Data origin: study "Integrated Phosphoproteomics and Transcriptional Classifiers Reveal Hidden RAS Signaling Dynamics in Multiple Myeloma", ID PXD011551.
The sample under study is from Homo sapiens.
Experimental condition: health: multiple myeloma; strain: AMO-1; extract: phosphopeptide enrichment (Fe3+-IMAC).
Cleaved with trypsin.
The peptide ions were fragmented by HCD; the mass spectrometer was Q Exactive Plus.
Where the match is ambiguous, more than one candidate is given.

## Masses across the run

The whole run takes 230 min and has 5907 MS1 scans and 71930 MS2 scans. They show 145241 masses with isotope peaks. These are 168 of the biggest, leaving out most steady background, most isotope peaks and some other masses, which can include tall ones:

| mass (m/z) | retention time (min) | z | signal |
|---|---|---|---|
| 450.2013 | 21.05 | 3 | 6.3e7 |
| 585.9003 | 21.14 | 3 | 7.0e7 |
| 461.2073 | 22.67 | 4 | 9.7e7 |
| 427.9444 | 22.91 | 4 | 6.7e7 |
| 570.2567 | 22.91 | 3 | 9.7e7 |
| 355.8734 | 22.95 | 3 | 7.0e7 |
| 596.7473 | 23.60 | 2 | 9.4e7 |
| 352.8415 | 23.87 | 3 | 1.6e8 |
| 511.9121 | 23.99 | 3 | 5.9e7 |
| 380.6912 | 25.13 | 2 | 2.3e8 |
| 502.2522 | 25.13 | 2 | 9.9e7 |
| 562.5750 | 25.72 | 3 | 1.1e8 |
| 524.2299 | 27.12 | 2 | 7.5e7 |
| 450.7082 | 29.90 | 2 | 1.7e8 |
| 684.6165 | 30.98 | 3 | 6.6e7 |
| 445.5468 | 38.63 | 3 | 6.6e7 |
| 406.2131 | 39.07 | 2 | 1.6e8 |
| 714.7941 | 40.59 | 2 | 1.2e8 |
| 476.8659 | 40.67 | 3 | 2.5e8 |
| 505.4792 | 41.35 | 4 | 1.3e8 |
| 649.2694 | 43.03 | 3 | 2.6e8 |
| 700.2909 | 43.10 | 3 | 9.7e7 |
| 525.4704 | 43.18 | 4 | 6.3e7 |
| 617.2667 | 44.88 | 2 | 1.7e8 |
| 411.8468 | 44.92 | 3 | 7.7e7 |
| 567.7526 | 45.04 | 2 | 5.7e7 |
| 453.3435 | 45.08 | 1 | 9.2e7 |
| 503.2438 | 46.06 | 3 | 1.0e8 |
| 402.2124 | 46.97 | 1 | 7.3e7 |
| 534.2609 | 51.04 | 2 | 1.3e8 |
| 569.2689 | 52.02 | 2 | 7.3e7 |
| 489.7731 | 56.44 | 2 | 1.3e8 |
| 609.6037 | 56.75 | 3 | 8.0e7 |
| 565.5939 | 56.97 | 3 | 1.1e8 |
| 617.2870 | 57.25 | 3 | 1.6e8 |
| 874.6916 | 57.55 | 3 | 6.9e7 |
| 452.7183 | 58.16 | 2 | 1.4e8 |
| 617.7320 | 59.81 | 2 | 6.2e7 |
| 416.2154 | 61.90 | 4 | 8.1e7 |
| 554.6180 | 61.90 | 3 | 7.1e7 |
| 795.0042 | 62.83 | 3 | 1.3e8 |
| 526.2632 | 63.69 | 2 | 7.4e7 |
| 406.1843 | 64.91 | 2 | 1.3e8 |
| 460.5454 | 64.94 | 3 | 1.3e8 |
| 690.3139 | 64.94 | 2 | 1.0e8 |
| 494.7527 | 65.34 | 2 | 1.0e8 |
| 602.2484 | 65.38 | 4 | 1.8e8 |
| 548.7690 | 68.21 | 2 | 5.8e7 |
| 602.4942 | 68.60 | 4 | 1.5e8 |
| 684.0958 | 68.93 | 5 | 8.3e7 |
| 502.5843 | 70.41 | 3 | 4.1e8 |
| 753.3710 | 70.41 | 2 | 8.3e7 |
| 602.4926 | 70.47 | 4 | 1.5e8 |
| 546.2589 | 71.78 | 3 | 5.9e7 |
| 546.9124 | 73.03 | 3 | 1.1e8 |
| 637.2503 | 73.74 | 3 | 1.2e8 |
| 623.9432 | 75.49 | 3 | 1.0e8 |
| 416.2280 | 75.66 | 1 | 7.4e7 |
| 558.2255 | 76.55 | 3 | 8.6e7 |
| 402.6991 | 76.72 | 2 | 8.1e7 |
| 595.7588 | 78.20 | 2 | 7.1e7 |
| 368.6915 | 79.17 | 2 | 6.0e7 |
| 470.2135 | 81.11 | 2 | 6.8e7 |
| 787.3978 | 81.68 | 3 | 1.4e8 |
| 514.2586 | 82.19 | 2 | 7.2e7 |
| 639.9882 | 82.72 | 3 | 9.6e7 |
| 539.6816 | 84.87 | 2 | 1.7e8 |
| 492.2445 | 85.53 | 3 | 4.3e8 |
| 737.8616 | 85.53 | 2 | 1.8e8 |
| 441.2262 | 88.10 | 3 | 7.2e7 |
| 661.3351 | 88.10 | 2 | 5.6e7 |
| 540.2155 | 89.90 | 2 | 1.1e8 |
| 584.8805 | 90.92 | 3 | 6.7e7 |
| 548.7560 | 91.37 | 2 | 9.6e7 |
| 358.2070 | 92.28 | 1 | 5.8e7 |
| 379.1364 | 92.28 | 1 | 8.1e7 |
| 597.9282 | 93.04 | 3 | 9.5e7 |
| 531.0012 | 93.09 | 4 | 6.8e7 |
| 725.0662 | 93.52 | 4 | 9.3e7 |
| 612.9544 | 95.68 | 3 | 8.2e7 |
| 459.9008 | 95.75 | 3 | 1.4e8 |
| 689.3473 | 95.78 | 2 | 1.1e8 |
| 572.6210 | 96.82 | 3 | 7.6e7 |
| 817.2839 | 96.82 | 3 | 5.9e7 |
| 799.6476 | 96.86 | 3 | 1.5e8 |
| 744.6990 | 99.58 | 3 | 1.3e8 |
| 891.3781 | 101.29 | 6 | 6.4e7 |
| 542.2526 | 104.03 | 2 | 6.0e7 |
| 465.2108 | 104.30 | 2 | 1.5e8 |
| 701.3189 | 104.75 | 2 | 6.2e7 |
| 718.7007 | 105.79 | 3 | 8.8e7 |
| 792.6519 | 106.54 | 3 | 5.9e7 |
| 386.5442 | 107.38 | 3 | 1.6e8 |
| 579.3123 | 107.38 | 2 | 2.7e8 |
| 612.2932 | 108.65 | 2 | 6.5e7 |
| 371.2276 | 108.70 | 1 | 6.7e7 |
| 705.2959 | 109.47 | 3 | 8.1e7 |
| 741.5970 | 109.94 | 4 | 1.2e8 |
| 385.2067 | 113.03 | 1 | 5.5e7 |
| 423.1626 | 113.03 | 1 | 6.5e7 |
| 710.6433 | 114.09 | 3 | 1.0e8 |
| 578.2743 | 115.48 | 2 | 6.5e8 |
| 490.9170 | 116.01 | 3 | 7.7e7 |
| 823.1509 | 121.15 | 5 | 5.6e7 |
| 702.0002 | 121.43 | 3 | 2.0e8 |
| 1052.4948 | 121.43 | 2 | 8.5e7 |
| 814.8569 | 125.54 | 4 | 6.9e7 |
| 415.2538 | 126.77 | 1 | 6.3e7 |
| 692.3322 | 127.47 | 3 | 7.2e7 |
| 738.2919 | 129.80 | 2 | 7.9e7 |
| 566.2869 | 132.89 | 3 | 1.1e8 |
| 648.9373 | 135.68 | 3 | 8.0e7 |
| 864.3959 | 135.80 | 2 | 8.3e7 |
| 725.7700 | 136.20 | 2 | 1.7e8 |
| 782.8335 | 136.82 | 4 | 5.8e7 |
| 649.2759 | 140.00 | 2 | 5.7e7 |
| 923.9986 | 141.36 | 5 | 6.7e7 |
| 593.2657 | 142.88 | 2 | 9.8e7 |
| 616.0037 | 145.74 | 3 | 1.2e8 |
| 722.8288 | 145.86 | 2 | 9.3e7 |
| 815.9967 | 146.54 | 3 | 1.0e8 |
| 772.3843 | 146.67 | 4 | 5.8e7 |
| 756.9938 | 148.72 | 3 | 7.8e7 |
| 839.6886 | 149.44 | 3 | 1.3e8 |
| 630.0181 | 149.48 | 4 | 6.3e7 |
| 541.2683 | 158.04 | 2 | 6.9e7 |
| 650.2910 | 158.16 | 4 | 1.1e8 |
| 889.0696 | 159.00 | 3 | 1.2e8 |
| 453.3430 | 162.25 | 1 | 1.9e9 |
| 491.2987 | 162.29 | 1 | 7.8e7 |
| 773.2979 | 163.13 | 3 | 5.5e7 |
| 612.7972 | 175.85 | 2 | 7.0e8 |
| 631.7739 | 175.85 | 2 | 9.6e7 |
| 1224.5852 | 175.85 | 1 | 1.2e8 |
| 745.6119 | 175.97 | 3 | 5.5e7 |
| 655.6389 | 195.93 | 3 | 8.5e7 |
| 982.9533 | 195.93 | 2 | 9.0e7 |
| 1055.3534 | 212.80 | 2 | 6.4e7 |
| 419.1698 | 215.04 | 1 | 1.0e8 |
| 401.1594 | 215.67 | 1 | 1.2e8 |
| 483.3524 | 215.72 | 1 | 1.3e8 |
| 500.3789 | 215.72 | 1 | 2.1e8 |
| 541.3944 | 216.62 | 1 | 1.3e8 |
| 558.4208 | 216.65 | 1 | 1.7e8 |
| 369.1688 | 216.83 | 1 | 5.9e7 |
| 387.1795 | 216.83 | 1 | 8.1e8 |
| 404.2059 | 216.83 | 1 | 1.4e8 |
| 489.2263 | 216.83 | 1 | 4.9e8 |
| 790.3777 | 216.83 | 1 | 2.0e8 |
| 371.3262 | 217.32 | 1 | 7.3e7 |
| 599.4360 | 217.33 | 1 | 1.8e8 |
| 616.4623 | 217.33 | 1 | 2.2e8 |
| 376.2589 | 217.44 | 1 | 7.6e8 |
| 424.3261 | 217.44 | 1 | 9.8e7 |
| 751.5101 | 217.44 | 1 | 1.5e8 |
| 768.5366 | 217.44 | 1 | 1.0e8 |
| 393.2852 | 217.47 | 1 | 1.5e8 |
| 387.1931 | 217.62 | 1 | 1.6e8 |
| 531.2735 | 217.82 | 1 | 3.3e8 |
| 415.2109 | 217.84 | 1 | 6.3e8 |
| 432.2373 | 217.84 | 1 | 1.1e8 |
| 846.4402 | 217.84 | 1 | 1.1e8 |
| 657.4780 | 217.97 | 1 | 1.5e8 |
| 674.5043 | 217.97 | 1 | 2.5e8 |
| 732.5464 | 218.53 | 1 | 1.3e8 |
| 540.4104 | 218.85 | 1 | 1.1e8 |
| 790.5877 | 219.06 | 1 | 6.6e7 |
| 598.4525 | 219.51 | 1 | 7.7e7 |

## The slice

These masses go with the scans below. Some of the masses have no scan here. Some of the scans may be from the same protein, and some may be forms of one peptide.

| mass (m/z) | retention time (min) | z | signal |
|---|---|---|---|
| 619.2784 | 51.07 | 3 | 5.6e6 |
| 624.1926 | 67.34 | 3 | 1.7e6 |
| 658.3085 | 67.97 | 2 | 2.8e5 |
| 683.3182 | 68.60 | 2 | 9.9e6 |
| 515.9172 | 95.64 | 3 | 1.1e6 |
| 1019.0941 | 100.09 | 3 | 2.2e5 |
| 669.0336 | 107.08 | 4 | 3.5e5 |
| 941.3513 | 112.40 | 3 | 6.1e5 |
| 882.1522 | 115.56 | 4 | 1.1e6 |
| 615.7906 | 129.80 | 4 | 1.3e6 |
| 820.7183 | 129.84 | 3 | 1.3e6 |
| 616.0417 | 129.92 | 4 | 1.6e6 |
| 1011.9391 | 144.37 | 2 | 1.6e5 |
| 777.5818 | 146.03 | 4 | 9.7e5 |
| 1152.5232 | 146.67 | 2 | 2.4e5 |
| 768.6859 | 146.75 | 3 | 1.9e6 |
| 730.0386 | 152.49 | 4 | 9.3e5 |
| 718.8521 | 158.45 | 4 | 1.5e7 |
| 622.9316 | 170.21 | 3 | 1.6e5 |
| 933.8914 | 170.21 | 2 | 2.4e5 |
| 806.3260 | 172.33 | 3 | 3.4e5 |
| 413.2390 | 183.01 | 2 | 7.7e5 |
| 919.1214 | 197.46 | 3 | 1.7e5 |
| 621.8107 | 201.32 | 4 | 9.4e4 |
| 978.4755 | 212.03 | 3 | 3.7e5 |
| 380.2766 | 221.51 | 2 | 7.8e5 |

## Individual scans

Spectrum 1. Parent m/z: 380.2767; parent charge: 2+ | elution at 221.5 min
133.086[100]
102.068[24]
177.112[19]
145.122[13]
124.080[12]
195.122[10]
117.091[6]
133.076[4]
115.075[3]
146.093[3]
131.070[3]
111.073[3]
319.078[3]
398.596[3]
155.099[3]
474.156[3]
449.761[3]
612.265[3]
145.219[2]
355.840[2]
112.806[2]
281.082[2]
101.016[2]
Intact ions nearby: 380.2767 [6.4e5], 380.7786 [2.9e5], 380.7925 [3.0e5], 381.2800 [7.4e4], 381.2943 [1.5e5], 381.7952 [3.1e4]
Fragment annotation: nothing assigned
Top hit: unassigned

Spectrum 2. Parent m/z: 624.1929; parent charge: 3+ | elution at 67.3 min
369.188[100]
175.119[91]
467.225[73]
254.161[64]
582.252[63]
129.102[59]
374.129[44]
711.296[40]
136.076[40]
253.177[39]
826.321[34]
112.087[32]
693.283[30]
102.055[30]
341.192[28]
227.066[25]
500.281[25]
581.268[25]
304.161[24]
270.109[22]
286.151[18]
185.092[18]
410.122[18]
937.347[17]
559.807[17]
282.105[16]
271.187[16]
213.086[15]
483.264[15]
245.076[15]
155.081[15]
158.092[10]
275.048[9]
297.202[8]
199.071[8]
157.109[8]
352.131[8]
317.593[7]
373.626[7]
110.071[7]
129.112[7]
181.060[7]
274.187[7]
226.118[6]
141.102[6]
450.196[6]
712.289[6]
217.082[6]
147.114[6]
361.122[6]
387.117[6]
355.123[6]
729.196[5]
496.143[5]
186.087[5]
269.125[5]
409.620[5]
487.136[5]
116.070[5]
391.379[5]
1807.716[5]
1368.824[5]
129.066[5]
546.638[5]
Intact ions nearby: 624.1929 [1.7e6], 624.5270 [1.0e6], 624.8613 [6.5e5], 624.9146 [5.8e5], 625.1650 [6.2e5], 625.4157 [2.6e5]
Fragment annotation: nothing assigned
Top hit: no peptide assigned

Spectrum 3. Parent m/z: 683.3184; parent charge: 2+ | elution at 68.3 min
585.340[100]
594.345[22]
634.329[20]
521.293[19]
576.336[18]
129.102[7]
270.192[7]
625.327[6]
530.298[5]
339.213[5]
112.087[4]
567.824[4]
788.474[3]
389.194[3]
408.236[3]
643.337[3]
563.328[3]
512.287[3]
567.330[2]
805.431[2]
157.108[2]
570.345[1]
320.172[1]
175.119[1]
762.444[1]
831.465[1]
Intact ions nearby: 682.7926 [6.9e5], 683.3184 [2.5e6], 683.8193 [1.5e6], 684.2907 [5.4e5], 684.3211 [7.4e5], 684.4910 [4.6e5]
Fragment annotation: y7 (762.444); b2 (270.192); y1-H2O (129.102); y8-H3PO4 (831.465); b3-H3PO4 (339.213); precursor-H3PO4^2 (634.329); immonium R-NH3 (112.087)
Top hit: RLS[+79.9663]S[+79.9663]LRASTSK (60%); else RLS[+79.9663]SLRASTS[+79.9663]K (15%); else RLS[+79.9663]SLRAS[+79.9663]TSK (5%)
Localization is not certain.
Source protein: Small ribosomal subunit protein eS6 (RPS6, P62753)

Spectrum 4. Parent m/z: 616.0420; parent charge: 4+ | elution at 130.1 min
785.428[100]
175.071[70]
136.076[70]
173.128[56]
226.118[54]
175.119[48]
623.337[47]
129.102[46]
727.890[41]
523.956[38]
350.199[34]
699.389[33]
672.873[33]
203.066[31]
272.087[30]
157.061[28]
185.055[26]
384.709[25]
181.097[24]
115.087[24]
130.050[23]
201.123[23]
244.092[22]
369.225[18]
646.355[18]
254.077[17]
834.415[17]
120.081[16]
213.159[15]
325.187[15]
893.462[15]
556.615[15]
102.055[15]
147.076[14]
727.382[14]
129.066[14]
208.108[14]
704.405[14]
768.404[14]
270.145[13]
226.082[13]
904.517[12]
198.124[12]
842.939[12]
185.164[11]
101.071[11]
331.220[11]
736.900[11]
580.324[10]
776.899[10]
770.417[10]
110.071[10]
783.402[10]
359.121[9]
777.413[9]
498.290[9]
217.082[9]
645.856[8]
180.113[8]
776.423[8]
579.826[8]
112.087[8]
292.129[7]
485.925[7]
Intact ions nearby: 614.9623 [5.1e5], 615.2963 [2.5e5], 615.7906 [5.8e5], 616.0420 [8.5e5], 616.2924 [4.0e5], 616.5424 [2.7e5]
Fragment annotation: y1 (175.119); y2 (331.220); y6 (699.389); y6^2 (350.199); y14^2 (834.415); y14^3 (556.615); b2 (203.066); y7-H3PO4 (768.404); y7-H3PO4^2 (384.709); y9-H3PO4^2 (498.290); y10-H3PO4^2 (579.826); y11-H3PO4^2 (623.337); y12-H3PO4^2 (672.873); y13-H3PO4^2 (736.900); y14-H3PO4^2 (785.428); y15-H3PO4^2 (842.939); y16-H3PO4^2 (893.462); b2-H2O (185.055); b3-H2O (272.087); b4-H2O (359.121); a2 (175.071); int SL-CO (173.128); int PQ-CO (198.124); int SL (201.123); int TD (217.082); int PQ (226.118); int PQV (325.187); immonium Q (101.071); immonium E (102.055); immonium R-NH3 (112.087); immonium Y (136.076); y10-H3PO4^2 13C (580.324)
Top hit: DSSSSLTDPQVSYVKS[+79.9663]PAAERR selected as M+1 (99%)
Source protein: FERM, ARHGEF and pleckstrin domain-containing protein 2 (FARP2, O94887)

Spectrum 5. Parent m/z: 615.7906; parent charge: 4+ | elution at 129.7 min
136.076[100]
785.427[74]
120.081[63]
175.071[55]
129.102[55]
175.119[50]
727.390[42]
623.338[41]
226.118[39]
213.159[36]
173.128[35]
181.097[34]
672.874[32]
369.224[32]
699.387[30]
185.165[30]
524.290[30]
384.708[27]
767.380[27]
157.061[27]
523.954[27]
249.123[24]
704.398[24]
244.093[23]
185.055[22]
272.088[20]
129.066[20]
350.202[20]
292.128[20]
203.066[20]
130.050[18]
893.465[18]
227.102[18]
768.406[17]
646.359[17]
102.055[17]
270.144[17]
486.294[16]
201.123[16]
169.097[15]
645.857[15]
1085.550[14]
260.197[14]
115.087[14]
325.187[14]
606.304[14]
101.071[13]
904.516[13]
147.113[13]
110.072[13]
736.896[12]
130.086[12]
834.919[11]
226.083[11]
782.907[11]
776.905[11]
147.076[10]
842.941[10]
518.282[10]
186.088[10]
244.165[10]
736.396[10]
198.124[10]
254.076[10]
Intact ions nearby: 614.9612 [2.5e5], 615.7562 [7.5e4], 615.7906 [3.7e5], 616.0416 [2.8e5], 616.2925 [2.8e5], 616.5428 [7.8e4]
Fragment annotation: y1 (175.119); y6 (699.387); y6^2 (350.202); b2 (203.066); y7-H3PO4 (768.406); y7-H3PO4^2 (384.708); y11-H3PO4^2 (623.338); y12-H3PO4^2 (672.874); y13-H3PO4^2 (736.896); y14-H3PO4^2 (785.427); y15-H3PO4^2 (842.941); y16-H3PO4^2 (893.465); b2-H2O (185.055); b3-H2O (272.088); a2 (175.071); int PQV (325.187); immonium Q (101.071); immonium E (102.055); immonium Y (136.076)
Top hit: DSSSSLTDPQVSYVKS[+79.9663]PAAERR (85%)
Source protein: FERM, ARHGEF and pleckstrin domain-containing protein 2 (FARP2, O94887)

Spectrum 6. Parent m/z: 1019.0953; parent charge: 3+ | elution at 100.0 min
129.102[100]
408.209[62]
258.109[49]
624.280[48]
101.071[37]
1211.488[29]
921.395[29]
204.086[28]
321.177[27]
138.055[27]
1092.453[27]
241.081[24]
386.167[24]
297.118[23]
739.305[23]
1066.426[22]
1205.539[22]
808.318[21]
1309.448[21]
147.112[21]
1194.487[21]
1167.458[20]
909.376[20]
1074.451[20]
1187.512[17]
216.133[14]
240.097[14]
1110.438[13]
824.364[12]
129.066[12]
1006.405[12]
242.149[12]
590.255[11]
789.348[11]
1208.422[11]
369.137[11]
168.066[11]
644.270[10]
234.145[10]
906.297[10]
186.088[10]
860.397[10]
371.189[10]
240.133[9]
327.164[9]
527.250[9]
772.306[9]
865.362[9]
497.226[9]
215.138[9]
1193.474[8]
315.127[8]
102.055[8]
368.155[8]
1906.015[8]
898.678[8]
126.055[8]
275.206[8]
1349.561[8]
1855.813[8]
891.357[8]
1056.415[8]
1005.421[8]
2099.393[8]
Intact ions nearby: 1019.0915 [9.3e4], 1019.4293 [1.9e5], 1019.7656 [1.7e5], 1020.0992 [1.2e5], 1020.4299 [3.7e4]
Fragment annotation: y1 (147.112); y2 (234.145); y3 (321.177); y4 (408.209); y6 (624.280); y7 (739.305); y8 (906.297); y11 (1208.422); y12 (1309.448); b2 (216.133); b5 (590.255); b7 (789.348); b9 (1005.421); b10 (1092.453); b11 (1205.539); b15^2 (824.364); y1-H2O (129.102); y8-H3PO4 (808.318); y9-H3PO4 (909.376); y11-H3PO4 (1110.438); y12-H3PO4 (1211.488); b3-H2O (327.164); b6-NH3 (644.270); b7-H2O^2 (386.167); b10-H2O (1074.451); b11-H2O (1187.512); int EQG-H2O (297.118); int EQG (315.127); int IQE (371.189); immonium Q (101.071); immonium E (102.055)
Top hit: SKENMAQESSIQEQGVTSNTS[+79.9663]DSESSSK (95%)
Source protein: Isoform 2 of Disks large homolog 3 (DLG3, Q92796-2) (or a close relative)

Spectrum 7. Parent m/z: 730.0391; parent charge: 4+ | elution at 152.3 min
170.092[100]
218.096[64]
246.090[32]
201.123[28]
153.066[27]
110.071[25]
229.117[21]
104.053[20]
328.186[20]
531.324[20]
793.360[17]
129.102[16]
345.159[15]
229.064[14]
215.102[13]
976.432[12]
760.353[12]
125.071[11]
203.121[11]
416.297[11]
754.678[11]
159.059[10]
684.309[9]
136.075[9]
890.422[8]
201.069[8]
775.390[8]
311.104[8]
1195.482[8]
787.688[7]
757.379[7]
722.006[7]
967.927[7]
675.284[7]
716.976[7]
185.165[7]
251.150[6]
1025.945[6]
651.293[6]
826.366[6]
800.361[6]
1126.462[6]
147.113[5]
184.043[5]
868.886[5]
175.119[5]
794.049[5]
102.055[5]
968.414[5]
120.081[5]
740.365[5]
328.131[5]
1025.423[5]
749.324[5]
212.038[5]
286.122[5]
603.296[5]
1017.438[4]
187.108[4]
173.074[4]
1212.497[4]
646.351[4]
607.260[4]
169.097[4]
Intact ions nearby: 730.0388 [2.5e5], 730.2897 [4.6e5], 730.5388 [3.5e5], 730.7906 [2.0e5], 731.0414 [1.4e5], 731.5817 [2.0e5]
Fragment annotation: y1 (147.113); y3 (416.297); y4 (531.324); y5 (646.351); y6 (775.390); y7 (890.422); b2 (246.090); b3 (345.159); y1-H2O (129.102); y6-H2O (757.379); b2-NH3 (229.064); b3-NH3 (328.131); a2 (218.096); int VDL (328.186); immonium E (102.055); immonium M (104.053); immonium H (110.071)
Top hit: NMVDLVNTHHLHS[+79.9663]S[+79.9663]S[+79.9663]DDEDDRLK (35%); else NMVDLVNT[+79.9663]HHLHS[+79.9663]S[+79.9663]SDDEDDRLK (25%); else NMVDLVNT[+79.9663]HHLHS[+79.9663]SS[+79.9663]DDEDDRLK (15%); else NMVDLVNT[+79.9663]HHLHSS[+79.9663]S[+79.9663]DDEDDRLK (10%)
Localization is not certain.
Source protein: Serine/threonine-protein phosphatase 6 regulatory subunit 1 (PPP6R1, Q9UPN7)

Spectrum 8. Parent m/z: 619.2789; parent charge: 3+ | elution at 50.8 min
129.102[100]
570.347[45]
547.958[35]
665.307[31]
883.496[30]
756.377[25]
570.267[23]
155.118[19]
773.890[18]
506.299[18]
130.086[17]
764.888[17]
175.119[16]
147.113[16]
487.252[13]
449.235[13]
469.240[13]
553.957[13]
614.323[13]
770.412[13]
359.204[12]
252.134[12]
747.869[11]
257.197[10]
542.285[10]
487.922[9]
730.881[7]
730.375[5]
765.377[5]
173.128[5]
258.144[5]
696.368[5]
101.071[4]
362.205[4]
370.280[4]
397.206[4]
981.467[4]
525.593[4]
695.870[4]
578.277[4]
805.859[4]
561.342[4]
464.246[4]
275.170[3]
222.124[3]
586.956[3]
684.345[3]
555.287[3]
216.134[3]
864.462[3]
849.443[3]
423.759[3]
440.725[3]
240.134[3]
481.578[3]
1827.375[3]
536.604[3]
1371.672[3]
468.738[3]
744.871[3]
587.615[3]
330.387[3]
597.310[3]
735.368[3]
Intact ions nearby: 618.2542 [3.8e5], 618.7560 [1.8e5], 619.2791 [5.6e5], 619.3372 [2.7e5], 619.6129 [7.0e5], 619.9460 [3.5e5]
Fragment annotation: y1 (147.113); y2 (275.170); y3 (362.205); y4 (449.235); y5 (578.277); y6 (665.307); y7^2 (397.206); y8^2 (440.725); y9 (981.467); y13^2 (744.871); y1-H2O (129.102); y1-NH3 (130.086); y2-NH3 (258.144); y13-H3PO4^2 (695.870); immonium Q (101.071); y13-H3PO4^2 13C (696.368)
Top hit: LS[+79.9663]SLRAS[+79.9663]TSKSESSQK (40%); else LSS[+79.9663]LRAS[+79.9663]TSKSESSQK (30%); else LS[+79.9663]SLRAST[+79.9663]SKSESSQK (10%); else LSS[+79.9663]LRAST[+79.9663]SKSESSQK (5%)
Localization is not certain.
Source protein: Small ribosomal subunit protein eS6 (RPS6, P62753)

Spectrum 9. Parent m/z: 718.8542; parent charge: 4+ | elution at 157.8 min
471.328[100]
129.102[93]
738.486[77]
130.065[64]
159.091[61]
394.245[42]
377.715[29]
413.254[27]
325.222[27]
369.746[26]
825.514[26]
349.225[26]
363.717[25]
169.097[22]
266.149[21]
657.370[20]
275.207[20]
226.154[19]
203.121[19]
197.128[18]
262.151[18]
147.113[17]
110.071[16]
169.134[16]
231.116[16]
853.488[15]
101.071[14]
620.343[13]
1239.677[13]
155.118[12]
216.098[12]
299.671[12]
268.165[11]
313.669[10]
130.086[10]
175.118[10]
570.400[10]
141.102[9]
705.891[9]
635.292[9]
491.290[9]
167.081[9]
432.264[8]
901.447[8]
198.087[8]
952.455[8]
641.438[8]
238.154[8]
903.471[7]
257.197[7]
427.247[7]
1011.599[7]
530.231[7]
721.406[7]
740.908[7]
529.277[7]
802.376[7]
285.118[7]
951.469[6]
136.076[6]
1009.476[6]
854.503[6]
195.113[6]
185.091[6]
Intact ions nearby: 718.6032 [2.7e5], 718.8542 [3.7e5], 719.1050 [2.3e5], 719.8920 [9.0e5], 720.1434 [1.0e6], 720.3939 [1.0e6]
Fragment annotation: nothing assigned
Top hit: unidentified

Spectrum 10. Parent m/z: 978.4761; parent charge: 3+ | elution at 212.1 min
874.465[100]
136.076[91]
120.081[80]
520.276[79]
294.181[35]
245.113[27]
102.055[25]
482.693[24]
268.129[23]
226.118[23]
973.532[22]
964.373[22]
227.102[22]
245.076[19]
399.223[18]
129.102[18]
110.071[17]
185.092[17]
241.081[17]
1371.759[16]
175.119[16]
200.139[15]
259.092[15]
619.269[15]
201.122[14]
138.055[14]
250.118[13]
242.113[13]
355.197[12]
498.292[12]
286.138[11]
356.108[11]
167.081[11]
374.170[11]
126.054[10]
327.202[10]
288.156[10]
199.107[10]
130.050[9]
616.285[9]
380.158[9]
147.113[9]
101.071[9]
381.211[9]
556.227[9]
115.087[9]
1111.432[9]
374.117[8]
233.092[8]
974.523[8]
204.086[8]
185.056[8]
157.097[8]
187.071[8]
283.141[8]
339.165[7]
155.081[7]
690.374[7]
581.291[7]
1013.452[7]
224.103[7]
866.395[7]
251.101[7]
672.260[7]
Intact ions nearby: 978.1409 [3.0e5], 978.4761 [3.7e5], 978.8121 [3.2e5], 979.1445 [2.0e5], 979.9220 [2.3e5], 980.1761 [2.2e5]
Fragment annotation: y1 (147.113); y2 (294.181); y4 (520.276); y6 (690.374); y8 (874.465); y9 (973.532); y13 (1371.759); b2 (199.107); b10 (964.373); b11 (1111.432); y1-H2O (129.102); b4-H3PO4 (339.165); b10-H3PO4 (866.395); int PS-CO (157.097); int PS-H2O (167.081); int PS (185.092); int SL (201.122); int PSG-H2O (224.103); int PE (227.102); int YS-H2O (233.092); int PSG (242.113); int YS (251.101); int PST-H2O (268.129); int PST (286.138); int SLS (288.156); int PSGL (355.197); int PEF (374.170); int PSTL (399.223); int PSTLV (498.292); int PSGLPE (581.291); immonium E (102.055); immonium F (120.081); immonium Y (136.076)
Top hit: TPAS[+79.9663]PSSANAFYSLSPSTLVPSGLPEFK selected as M+1 (65%); else TPASPS[+79.9663]SANAFYSLSPSTLVPSGLPEFK selected as M+1 (10%); else TPASPSS[+79.9663]ANAFYSLSPSTLVPSGLPEFK selected as M+1 (10%); else T[+79.9663]PASPSSANAFYSLSPSTLVPSGLPEFK selected as M+1 (5%)
Localization is not certain.
Source protein: FERM, ARHGEF and pleckstrin domain-containing protein 2 (FARP2, O94887)

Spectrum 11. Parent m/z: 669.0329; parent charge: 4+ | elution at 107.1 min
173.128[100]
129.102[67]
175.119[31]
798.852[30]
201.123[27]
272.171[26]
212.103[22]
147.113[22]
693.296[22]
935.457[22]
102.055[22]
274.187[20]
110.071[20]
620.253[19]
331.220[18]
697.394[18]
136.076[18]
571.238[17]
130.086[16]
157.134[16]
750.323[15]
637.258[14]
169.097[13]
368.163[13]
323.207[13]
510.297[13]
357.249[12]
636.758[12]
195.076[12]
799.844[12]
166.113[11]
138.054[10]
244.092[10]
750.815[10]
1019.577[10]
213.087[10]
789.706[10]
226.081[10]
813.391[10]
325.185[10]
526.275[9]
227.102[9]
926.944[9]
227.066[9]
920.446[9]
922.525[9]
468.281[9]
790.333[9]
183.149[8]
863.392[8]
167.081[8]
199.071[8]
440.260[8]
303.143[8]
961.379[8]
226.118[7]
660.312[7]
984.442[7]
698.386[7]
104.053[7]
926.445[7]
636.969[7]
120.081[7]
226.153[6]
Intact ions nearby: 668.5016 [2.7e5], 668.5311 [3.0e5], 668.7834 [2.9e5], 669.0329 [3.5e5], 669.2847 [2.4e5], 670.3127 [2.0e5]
Fragment annotation: y1 (175.119); y2 (331.220); y2^2 (166.113); y5^2 (368.163); y8^2 (571.238); y9^2 (636.758); y10^2 (693.296); y11^2 (750.323); y12^2 (798.852); b8 (961.379); y12-NH3^2 (790.333); b2-NH3 (303.143); b8-H3PO4 (863.392); b17-H3PO4^2 (984.442); int PNL (325.185); immonium E (102.055); immonium M (104.053); immonium Y (136.076); y9^2 13C (637.258)
Top hit: YRTTS[+79.9663]SANNPNLMYQDEC[+57.0215]DRR selected as M+2 (35%); else YRTTSS[+79.9663]ANNPNLMYQDEC[+57.0215]DRR selected as M+2 (30%); else YRTT[+79.9663]SSANNPNLMYQDEC[+57.0215]DRR selected as M+2 (20%); else YRT[+79.9663]TSSANNPNLMYQDEC[+57.0215]DRR selected as M+2 (15%)
Localization is not certain.
Source protein: Probable ATP-dependent RNA helicase DDX17 (DDX17, Q92841)

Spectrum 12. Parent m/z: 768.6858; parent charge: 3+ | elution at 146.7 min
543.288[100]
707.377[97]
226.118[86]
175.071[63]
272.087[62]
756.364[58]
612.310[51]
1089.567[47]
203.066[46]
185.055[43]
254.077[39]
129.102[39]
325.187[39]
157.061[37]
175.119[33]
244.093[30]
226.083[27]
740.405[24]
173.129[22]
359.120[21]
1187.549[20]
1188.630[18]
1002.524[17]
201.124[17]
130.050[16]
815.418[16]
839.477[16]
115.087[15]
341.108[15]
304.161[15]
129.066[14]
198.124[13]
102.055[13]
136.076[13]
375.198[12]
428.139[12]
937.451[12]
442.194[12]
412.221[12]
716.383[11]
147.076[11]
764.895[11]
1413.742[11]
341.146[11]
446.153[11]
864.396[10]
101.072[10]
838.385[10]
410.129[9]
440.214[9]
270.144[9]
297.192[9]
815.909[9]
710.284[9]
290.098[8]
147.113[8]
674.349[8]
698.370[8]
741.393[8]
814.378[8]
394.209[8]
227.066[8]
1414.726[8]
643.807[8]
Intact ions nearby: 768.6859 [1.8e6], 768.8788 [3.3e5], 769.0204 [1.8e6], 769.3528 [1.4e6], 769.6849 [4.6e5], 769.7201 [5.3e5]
Relative to scan 5, the neutral mass is about 156.10 Da lighter. Recurring here: that scan's b2 and y1. Shifted by that mass: that scan's y6 to 543.288 (y5 here).
Fragment annotation: y1 (175.119); y2 (304.161); y3 (375.198); y5 (543.288); y6 (710.284); y7 (838.385); y8 (937.451); y10 (1187.549); y11^2 (643.807); y13^2 (756.364); y15^2 (864.396); b2 (203.066); b3 (290.098); y6-H3PO4 (612.310); y7-H3PO4 (740.405); y8-H3PO4 (839.477); y9-H3PO4 (1002.524); y10-H3PO4 (1089.567); y11-H3PO4 (1188.630); y13-H3PO4 (1413.742); y13-H3PO4^2 (707.377); y14-H3PO4^2 (764.895); y15-H3PO4^2 (815.418); b2-H2O (185.055); b3-H2O (272.087); b4-H2O (359.120); b5-H2O (446.153); a2 (175.071); int SL-CO (173.129); int PQ-CO (198.124); int SL (201.124); int PQ (226.118); int PQV (325.187); int DPQ (341.146); int PQVS (412.221); int DPQV (440.214); int TDPQ (442.194); int PQVSYV (674.349); immonium Q (101.072); immonium E (102.055); immonium Y (136.076)
Top hit: DSSSSLTDPQVSYVKS[+79.9663]PAAER (99%)
Source protein: FERM, ARHGEF and pleckstrin domain-containing protein 2 (FARP2, O94887)

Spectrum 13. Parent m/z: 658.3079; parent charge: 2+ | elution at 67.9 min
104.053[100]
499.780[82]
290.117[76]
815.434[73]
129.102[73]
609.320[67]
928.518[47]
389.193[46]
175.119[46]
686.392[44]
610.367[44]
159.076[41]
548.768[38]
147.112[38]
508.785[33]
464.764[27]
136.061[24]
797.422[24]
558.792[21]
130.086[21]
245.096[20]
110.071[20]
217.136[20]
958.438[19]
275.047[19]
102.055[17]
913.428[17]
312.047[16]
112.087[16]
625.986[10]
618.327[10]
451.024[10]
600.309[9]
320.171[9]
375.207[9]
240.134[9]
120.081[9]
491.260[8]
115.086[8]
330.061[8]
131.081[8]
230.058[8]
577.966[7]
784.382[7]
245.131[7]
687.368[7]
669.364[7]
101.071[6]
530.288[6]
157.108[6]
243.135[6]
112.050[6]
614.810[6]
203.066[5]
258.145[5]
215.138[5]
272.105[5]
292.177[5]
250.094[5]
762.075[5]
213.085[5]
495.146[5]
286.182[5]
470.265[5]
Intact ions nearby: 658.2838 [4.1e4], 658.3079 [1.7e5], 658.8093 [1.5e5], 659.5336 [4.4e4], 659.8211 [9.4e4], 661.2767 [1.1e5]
Fragment annotation: y1 (147.112); b2 (159.076); b3 (290.117); y1-H2O (129.102); y1-NH3 (130.086); y6-H3PO4 (686.392); y7-H3PO4 (815.434); y8-H3PO4 (928.518); y8-H3PO4^2 (464.764); y9-H3PO4^2 (530.288); y10-H3PO4^2 (558.792); b3-H2O (272.105); b9-H3PO4 (958.438); a2 (131.081); precursor-H3PO4^2 (609.320); int IE-CO (215.138); int MI-CO (217.136); int IE (243.135); int MI (245.131); immonium E (102.055); immonium M (104.053); immonium R-NH3 (112.087)
Top hit: TGMIES[+79.9663]NRSIK (65%); else TGMIESNRS[+79.9663]IK (35%)
Localization is not certain.
Source protein: Isoform 2 of Disks large homolog 3 (DLG3, Q92796-2) (or a close relative)

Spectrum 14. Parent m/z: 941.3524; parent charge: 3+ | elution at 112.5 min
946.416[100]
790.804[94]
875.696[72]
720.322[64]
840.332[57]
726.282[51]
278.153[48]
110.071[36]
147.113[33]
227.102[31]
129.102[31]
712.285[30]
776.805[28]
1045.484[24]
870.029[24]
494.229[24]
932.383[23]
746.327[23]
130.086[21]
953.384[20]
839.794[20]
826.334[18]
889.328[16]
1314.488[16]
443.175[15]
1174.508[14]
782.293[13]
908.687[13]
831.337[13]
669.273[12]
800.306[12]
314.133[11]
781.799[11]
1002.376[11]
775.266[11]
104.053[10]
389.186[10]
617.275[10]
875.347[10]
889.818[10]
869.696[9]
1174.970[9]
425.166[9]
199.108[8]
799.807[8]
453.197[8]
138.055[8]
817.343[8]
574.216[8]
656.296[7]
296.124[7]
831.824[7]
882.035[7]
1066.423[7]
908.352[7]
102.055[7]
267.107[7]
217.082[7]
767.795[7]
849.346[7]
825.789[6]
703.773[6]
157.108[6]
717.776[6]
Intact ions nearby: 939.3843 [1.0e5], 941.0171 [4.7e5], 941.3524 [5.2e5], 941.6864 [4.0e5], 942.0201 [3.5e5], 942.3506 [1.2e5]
Fragment annotation: nothing assigned
Top hit: no reliable match

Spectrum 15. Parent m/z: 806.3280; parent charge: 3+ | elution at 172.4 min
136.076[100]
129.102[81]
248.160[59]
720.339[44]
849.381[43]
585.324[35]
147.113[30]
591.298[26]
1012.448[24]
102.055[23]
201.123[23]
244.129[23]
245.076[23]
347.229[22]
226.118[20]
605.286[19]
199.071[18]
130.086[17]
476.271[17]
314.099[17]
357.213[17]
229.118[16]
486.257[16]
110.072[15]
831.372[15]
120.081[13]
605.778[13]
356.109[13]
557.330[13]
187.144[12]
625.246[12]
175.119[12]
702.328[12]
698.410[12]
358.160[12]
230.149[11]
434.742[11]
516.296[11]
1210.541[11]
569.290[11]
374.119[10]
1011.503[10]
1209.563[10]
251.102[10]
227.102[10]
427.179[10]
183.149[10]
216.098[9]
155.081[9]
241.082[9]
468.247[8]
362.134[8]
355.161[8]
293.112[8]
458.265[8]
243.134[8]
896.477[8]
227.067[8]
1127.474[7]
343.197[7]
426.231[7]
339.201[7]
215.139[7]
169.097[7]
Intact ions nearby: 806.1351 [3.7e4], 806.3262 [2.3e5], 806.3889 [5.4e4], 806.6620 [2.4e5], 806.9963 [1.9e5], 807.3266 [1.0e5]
Fragment annotation: y1 (147.113); y2 (248.160); y3 (347.229); y4 (476.271); y5 (591.298); y6 (720.339); y7 (849.381); y8 (1012.448); y9 (1127.474); b2 (244.129); b3 (357.213); b4 (486.257); b5 (585.324); b6 (698.410); y1-H2O (129.102); y1-NH3 (130.086); y2-H2O (230.149); y4-H2O (458.265); y6-H2O (702.328); y7-H2O (831.372); b2-H2O (226.118); b2-NH3 (227.102); b3-H2O (339.201); b4-H2O (468.247); b8-H3PO4 (896.477); b9-H3PO4 (1011.503); a5 (557.330); int VT (201.123); int IE-CO (215.139); int ED-H2O (227.067); int DI (229.118); int IE (243.134); int ED (245.076); int YE (293.112); int EED-H2O (356.109); int DIE (358.160); int EED (374.119); immonium E (102.055); immonium Y (136.076)
Top hit: KDIEVLS[+79.9663]EDT[+79.9663]DYEEDEVTK (99%)
Source protein: AT-rich interactive domain-containing protein 4B (ARID4B, Q4LE39)

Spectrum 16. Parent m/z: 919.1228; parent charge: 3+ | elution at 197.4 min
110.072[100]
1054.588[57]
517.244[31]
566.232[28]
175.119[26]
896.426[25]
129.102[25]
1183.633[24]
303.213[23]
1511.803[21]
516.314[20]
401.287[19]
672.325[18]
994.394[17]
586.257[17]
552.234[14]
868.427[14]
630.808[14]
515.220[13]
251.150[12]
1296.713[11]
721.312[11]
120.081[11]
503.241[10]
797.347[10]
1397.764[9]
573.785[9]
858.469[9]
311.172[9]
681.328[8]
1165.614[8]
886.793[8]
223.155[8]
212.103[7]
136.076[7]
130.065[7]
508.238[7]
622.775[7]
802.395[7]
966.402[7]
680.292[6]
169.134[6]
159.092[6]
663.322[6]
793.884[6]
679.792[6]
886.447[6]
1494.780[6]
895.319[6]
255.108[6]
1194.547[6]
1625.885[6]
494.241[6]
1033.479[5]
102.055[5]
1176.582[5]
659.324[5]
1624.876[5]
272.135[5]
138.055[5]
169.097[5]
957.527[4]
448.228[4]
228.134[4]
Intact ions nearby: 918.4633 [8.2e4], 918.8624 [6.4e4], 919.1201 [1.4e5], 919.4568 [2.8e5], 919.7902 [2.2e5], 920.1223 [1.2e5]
Fragment annotation: y1 (175.119); y3 (401.287); y4 (516.314); y7 (858.469); y8 (957.527); y9 (1054.588); y10 (1183.633); y11 (1296.713); y12 (1397.764); y13 (1511.803); y14 (1624.876); b2 (272.135); b8 (895.319); b9 (994.394); b10^2 (566.232); b11^2 (622.775); b12^2 (679.792); y10-H2O (1165.614); y13-NH3 (1494.780); b2-NH3 (255.108); b5-H3PO4 (515.220); b6-H3PO4 (586.257); b8-H3PO4 (797.347); b9-H3PO4 (896.426); b10-H3PO4 (1033.479); b10-H3PO4^2 (517.244); b11-H3PO4^2 (573.785); b12-H3PO4^2 (630.808); b13-H3PO4^2 (681.328); b13-H2O^2 (721.312); b15-H3PO4^2 (802.395); a9 (966.402); precursor-H3PO4^3 (886.447); int AP (169.097); int PN (212.103); int HI-CO (223.155); int IN (228.134); int HI (251.150); int PNV (311.172); int PNVH (448.228); immonium E (102.055); immonium H (110.072); b12^2 13C (680.292); y14 13C (1625.885)
Top hit: DRSSS[+79.9663]APNVHINTIEPVNIDDLIR (50%); else DRSS[+79.9663]SAPNVHINTIEPVNIDDLIR (25%); else DRS[+79.9663]SSAPNVHINTIEPVNIDDLIR (20%)
Localization is not certain.
Source protein: Serine/threonine-protein kinase B-raf (BRAF, P15056)

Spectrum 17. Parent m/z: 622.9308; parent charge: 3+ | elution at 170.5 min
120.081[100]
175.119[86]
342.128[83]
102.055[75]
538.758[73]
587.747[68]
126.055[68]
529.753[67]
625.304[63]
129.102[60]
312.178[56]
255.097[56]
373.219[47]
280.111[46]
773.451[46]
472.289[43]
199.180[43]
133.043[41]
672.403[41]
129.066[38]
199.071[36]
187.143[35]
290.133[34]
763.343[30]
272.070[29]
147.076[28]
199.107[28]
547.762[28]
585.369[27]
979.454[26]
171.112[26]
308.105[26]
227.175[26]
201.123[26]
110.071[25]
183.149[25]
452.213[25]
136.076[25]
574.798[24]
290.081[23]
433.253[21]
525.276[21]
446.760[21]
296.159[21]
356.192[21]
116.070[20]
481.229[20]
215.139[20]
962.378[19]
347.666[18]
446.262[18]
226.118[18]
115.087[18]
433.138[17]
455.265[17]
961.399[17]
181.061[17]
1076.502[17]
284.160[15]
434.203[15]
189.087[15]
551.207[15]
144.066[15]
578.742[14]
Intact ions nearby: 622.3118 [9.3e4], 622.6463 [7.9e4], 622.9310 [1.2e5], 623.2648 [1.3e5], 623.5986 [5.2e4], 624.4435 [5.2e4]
Fragment annotation: y1 (175.119); y2 (312.178); y5 (625.304); y10^2 (587.747); b1 (144.066); b3 (433.138); y6-H3PO4^2 (347.666); y8-H2O (962.378); y9-H3PO4 (979.454); y10-H3PO4 (1076.502); y10-H3PO4^2 (538.758); y10-H2O^2 (578.742); b2-H2O (255.097); a1 (116.070); int PPT (296.159); int FLPP (455.265); immonium E (102.055); immonium H (110.071); immonium F (120.081); immonium C(cam) (133.043)
Top hit: [+42.0106]-TEC[+57.0215]FLPPTSS[+79.9663]PSEHR (95%)
Source protein: RalA-binding protein 1 (RALBP1, Q15311)

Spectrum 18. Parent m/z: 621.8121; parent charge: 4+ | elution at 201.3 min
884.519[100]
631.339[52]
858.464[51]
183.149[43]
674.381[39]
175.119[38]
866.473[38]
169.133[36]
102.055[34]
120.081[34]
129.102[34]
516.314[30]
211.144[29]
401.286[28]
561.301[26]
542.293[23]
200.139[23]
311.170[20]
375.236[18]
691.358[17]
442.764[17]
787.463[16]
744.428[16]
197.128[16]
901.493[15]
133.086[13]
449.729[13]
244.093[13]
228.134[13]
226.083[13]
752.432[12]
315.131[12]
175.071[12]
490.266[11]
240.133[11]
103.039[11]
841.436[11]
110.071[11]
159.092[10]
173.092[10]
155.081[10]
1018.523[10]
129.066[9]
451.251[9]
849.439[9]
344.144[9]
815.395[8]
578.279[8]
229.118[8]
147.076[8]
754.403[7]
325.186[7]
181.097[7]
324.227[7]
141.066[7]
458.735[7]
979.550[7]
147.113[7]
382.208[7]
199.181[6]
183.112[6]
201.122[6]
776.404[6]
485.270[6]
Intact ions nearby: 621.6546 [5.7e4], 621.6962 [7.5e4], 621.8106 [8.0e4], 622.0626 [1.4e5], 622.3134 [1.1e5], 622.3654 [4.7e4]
Fragment annotation: y1 (175.119); y3 (401.286); y4 (516.314); y5 (631.339); y6 (744.428); y7 (858.464); b2 (175.071); y7-NH3 (841.436); b3-H3PO4 (244.093); b4-H3PO4 (315.131); a2 (147.076); int PNV (311.170); int IDD (344.144); int APNV (382.208); immonium E (102.055); immonium H (110.071)
Top hit: SSS[+79.9663]APNVHINTIEPVNIDDLIR (50%); else SSSAPNVHINT[+79.9663]IEPVNIDDLIR (30%); else SS[+79.9663]SAPNVHINTIEPVNIDDLIR (5%); else S[+79.9663]SSAPNVHINTIEPVNIDDLIR (5%)
Localization is not certain.
Source protein: Serine/threonine-protein kinase B-raf (BRAF, P15056)
Another precursor seems to contribute: KEGGLGPLNIPLLADVTR (3+, m/z 621.70): y3 (375.236); b5 (485.270); b6 (542.293); y5 (561.301); y6 (674.381); b8 (752.432); y7 (787.463); b9 (866.473); y8 (884.519); b10 (979.550)

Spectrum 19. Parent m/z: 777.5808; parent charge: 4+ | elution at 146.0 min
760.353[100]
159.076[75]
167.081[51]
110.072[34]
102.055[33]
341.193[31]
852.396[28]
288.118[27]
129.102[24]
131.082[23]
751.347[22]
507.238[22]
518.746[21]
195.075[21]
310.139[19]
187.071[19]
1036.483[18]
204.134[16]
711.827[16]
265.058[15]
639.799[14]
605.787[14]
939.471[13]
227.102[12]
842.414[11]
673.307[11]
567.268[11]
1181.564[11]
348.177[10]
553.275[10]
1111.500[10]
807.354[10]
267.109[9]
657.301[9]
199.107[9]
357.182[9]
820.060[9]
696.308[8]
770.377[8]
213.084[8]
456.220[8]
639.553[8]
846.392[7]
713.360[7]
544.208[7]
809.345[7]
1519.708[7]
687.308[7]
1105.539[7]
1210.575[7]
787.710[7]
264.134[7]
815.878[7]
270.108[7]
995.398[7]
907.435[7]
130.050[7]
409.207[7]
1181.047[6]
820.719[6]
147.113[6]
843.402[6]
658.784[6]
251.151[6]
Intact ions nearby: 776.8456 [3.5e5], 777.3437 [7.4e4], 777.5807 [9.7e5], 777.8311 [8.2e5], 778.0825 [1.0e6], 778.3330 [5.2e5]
Fragment annotation: y1 (147.113); y2 (204.134); y3 (341.193); y4 (456.220); y6 (713.360); y6^2 (357.182); y14^2 (809.345); b2 (159.076); b3 (288.118); y1-H2O (129.102); y6-H2O^2 (348.177); y10-H3PO4 (1111.500); y11-H3PO4 (1210.575); y11-H3PO4^2 (605.787); y13-H3PO4^2 (711.827); y14-H3PO4 (1519.708); y14-H3PO4^2 (760.353); b3-H2O (270.108); b10-H3PO4^2 (507.238); a2 (131.082); int GE (187.071); int EP-CO (199.107); int EP (227.102); int LH (251.151); int PS[+79.9663] (265.058); int HE (267.109); int PPD (310.139); int PPDV (409.207); immonium E (102.055); immonium H (110.072)
Top hit: TGEPS[+79.9663]PPHDILHEPPDVVS[+79.9663]DDEKDHGK (99%)
Source protein: RalA-binding protein 1 (RALBP1, Q15311)

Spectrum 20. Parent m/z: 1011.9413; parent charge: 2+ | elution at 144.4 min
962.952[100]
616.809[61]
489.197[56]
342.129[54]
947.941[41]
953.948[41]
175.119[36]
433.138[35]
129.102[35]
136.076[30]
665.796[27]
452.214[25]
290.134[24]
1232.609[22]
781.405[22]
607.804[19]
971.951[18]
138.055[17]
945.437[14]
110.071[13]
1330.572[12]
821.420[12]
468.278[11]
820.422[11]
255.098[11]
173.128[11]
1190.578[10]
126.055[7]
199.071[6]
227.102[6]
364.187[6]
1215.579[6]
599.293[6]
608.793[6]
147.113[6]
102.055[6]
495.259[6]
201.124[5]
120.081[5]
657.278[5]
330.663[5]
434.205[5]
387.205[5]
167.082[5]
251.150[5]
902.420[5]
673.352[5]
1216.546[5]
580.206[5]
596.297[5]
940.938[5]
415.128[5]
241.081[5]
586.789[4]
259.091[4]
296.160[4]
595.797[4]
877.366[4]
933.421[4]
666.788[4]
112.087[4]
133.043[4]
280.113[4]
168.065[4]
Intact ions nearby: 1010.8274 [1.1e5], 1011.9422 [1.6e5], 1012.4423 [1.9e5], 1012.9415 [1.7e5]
Relative to scan 17, the neutral mass is about 156.10 Da heavier. Shared peaks include that scan's b3 and y1. Moved by the same mass, divided by the ion's charge: scan 17's y2 to 468.278 (y3 here), y5 to 781.405 (y6 here), y10^2 to 665.796 (y11^2 here).
Fragment annotation: y1 (175.119); y3 (468.278); y6 (781.405); y11^2 (665.796); b3 (433.138); b4 (580.206); y11-H3PO4 (1232.609); y11-H3PO4^2 (616.809); y11-NH3^2 (657.278); y12-H3PO4^2 (673.352); b2-H2O (255.098); b3-H2O (415.128); precursor-H3PO4^2 (962.952); int PPT (296.160); immonium E (102.055); immonium H (110.071); immonium R-NH3 (112.087); immonium F (120.081); immonium C(cam) (133.043)
Top hit: [+42.0106]-TEC[+57.0215]FLPPTSS[+79.9663]PSEHRR (65%); else [+42.0106]-TEC[+57.0215]FLPPTS[+79.9663]SPSEHRR (15%); else [+42.0106]-TEC[+57.0215]FLPPT[+79.9663]SSPSEHRR (5%)
Localization is not certain.
Source protein: RalA-binding protein 1 (RALBP1, Q15311)

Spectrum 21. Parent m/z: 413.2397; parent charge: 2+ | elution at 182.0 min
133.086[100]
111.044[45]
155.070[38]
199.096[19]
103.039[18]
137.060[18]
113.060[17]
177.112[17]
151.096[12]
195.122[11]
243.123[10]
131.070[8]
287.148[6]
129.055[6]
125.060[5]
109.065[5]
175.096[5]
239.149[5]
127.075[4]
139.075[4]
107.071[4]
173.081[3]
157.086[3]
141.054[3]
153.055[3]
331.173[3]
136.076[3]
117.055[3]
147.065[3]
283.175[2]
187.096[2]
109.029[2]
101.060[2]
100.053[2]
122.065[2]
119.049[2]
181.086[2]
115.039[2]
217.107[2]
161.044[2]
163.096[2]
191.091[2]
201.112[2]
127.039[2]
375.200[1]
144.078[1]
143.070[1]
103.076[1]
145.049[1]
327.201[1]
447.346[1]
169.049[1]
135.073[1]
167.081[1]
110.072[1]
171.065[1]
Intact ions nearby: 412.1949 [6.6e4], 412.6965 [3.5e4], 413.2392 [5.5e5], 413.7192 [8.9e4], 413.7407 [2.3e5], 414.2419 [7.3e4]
Fragment annotation: nothing assigned
Top hit: unknown

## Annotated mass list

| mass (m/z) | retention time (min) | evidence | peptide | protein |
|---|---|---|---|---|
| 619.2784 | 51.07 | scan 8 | LS[+79.9663]SLRAS[+79.9663]TSKSESSQK (site uncertain) | RPS6 |
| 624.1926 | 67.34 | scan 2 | no label | - |
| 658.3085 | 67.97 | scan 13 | TGMIES[+79.9663]NRSIK (site uncertain) | DLG3 (or a close relative) |
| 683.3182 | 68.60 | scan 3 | RLS[+79.9663]S[+79.9663]LRASTSK (site uncertain) | RPS6 |
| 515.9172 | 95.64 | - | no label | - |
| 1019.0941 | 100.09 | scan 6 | SKENMAQESSIQEQGVTSNTS[+79.9663]DSESSSK | DLG3 (or a close relative) |
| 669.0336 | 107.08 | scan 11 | YRTTS[+79.9663]SANNPNLMYQDEC[+57.0215]DRR selected as M+2 (site uncertain) | DDX17 |
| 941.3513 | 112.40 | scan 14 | no label | - |
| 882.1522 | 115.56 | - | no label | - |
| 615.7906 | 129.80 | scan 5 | DSSSSLTDPQVSYVKS[+79.9663]PAAERR | FARP2 |
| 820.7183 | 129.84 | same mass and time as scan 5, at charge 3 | DSSSSLTDPQVSYVKS[+79.9663]PAAERR | FARP2 |
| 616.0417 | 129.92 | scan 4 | DSSSSLTDPQVSYVKS[+79.9663]PAAERR selected as M+1 | FARP2 |
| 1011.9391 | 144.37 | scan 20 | [+42.0106]-TEC[+57.0215]FLPPTSS[+79.9663]PSEHRR (site uncertain) | RALBP1 |
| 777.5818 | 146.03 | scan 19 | TGEPS[+79.9663]PPHDILHEPPDVVS[+79.9663]DDEKDHGK | RALBP1 |
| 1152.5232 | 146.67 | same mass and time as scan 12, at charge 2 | DSSSSLTDPQVSYVKS[+79.9663]PAAER | FARP2 |
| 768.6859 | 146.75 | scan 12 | DSSSSLTDPQVSYVKS[+79.9663]PAAER | FARP2 |
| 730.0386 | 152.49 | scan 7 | NMVDLVNTHHLHS[+79.9663]S[+79.9663]S[+79.9663]DDEDDRLK (site uncertain) | PPP6R1 |
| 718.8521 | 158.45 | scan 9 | no label | - |
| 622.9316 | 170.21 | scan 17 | [+42.0106]-TEC[+57.0215]FLPPTSS[+79.9663]PSEHR | RALBP1 |
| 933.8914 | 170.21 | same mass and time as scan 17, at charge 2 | [+42.0106]-TEC[+57.0215]FLPPTSS[+79.9663]PSEHR | RALBP1 |
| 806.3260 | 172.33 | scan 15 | KDIEVLS[+79.9663]EDT[+79.9663]DYEEDEVTK | ARID4B |
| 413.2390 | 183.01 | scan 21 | no label | - |
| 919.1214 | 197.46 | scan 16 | DRSSS[+79.9663]APNVHINTIEPVNIDDLIR (site uncertain) | BRAF |
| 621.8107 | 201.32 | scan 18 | SSS[+79.9663]APNVHINTIEPVNIDDLIR (site uncertain) | BRAF |
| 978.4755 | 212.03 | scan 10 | TPAS[+79.9663]PSSANAFYSLSPSTLVPSGLPEFK selected as M+1 (site uncertain) | FARP2 |
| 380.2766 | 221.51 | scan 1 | no label | - |

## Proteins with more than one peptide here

- Scans 3 and 8: 2 peptides of Small ribosomal subunit protein eS6 (RPS6, P62753). These scans cover residues 233-249 of its 249 residues.
- Scans 4, 5, 10 and 12: 3 peptides of FERM, ARHGEF and pleckstrin domain-containing protein 2 (FARP2, O94887). These scans cover residues 396-445 of its 1054 residues.
- Scans 6 and 13: 2 peptides of Isoform 2 of Disks large homolog 3 (DLG3, Q92796-2). These scans cover residues 247-257 and 275-302 of its 512 residues. Each could also come from a close relative.
- Scans 16 and 18: 2 peptides of Serine/threonine-protein kinase B-raf (BRAF, P15056). These scans cover residues 361-384 of its 766 residues.
- Scans 17, 19 and 20: 3 peptides of RalA-binding protein 1 (RALBP1, Q15311). These scans cover residues 2-17 and 44-70 of its 655 residues.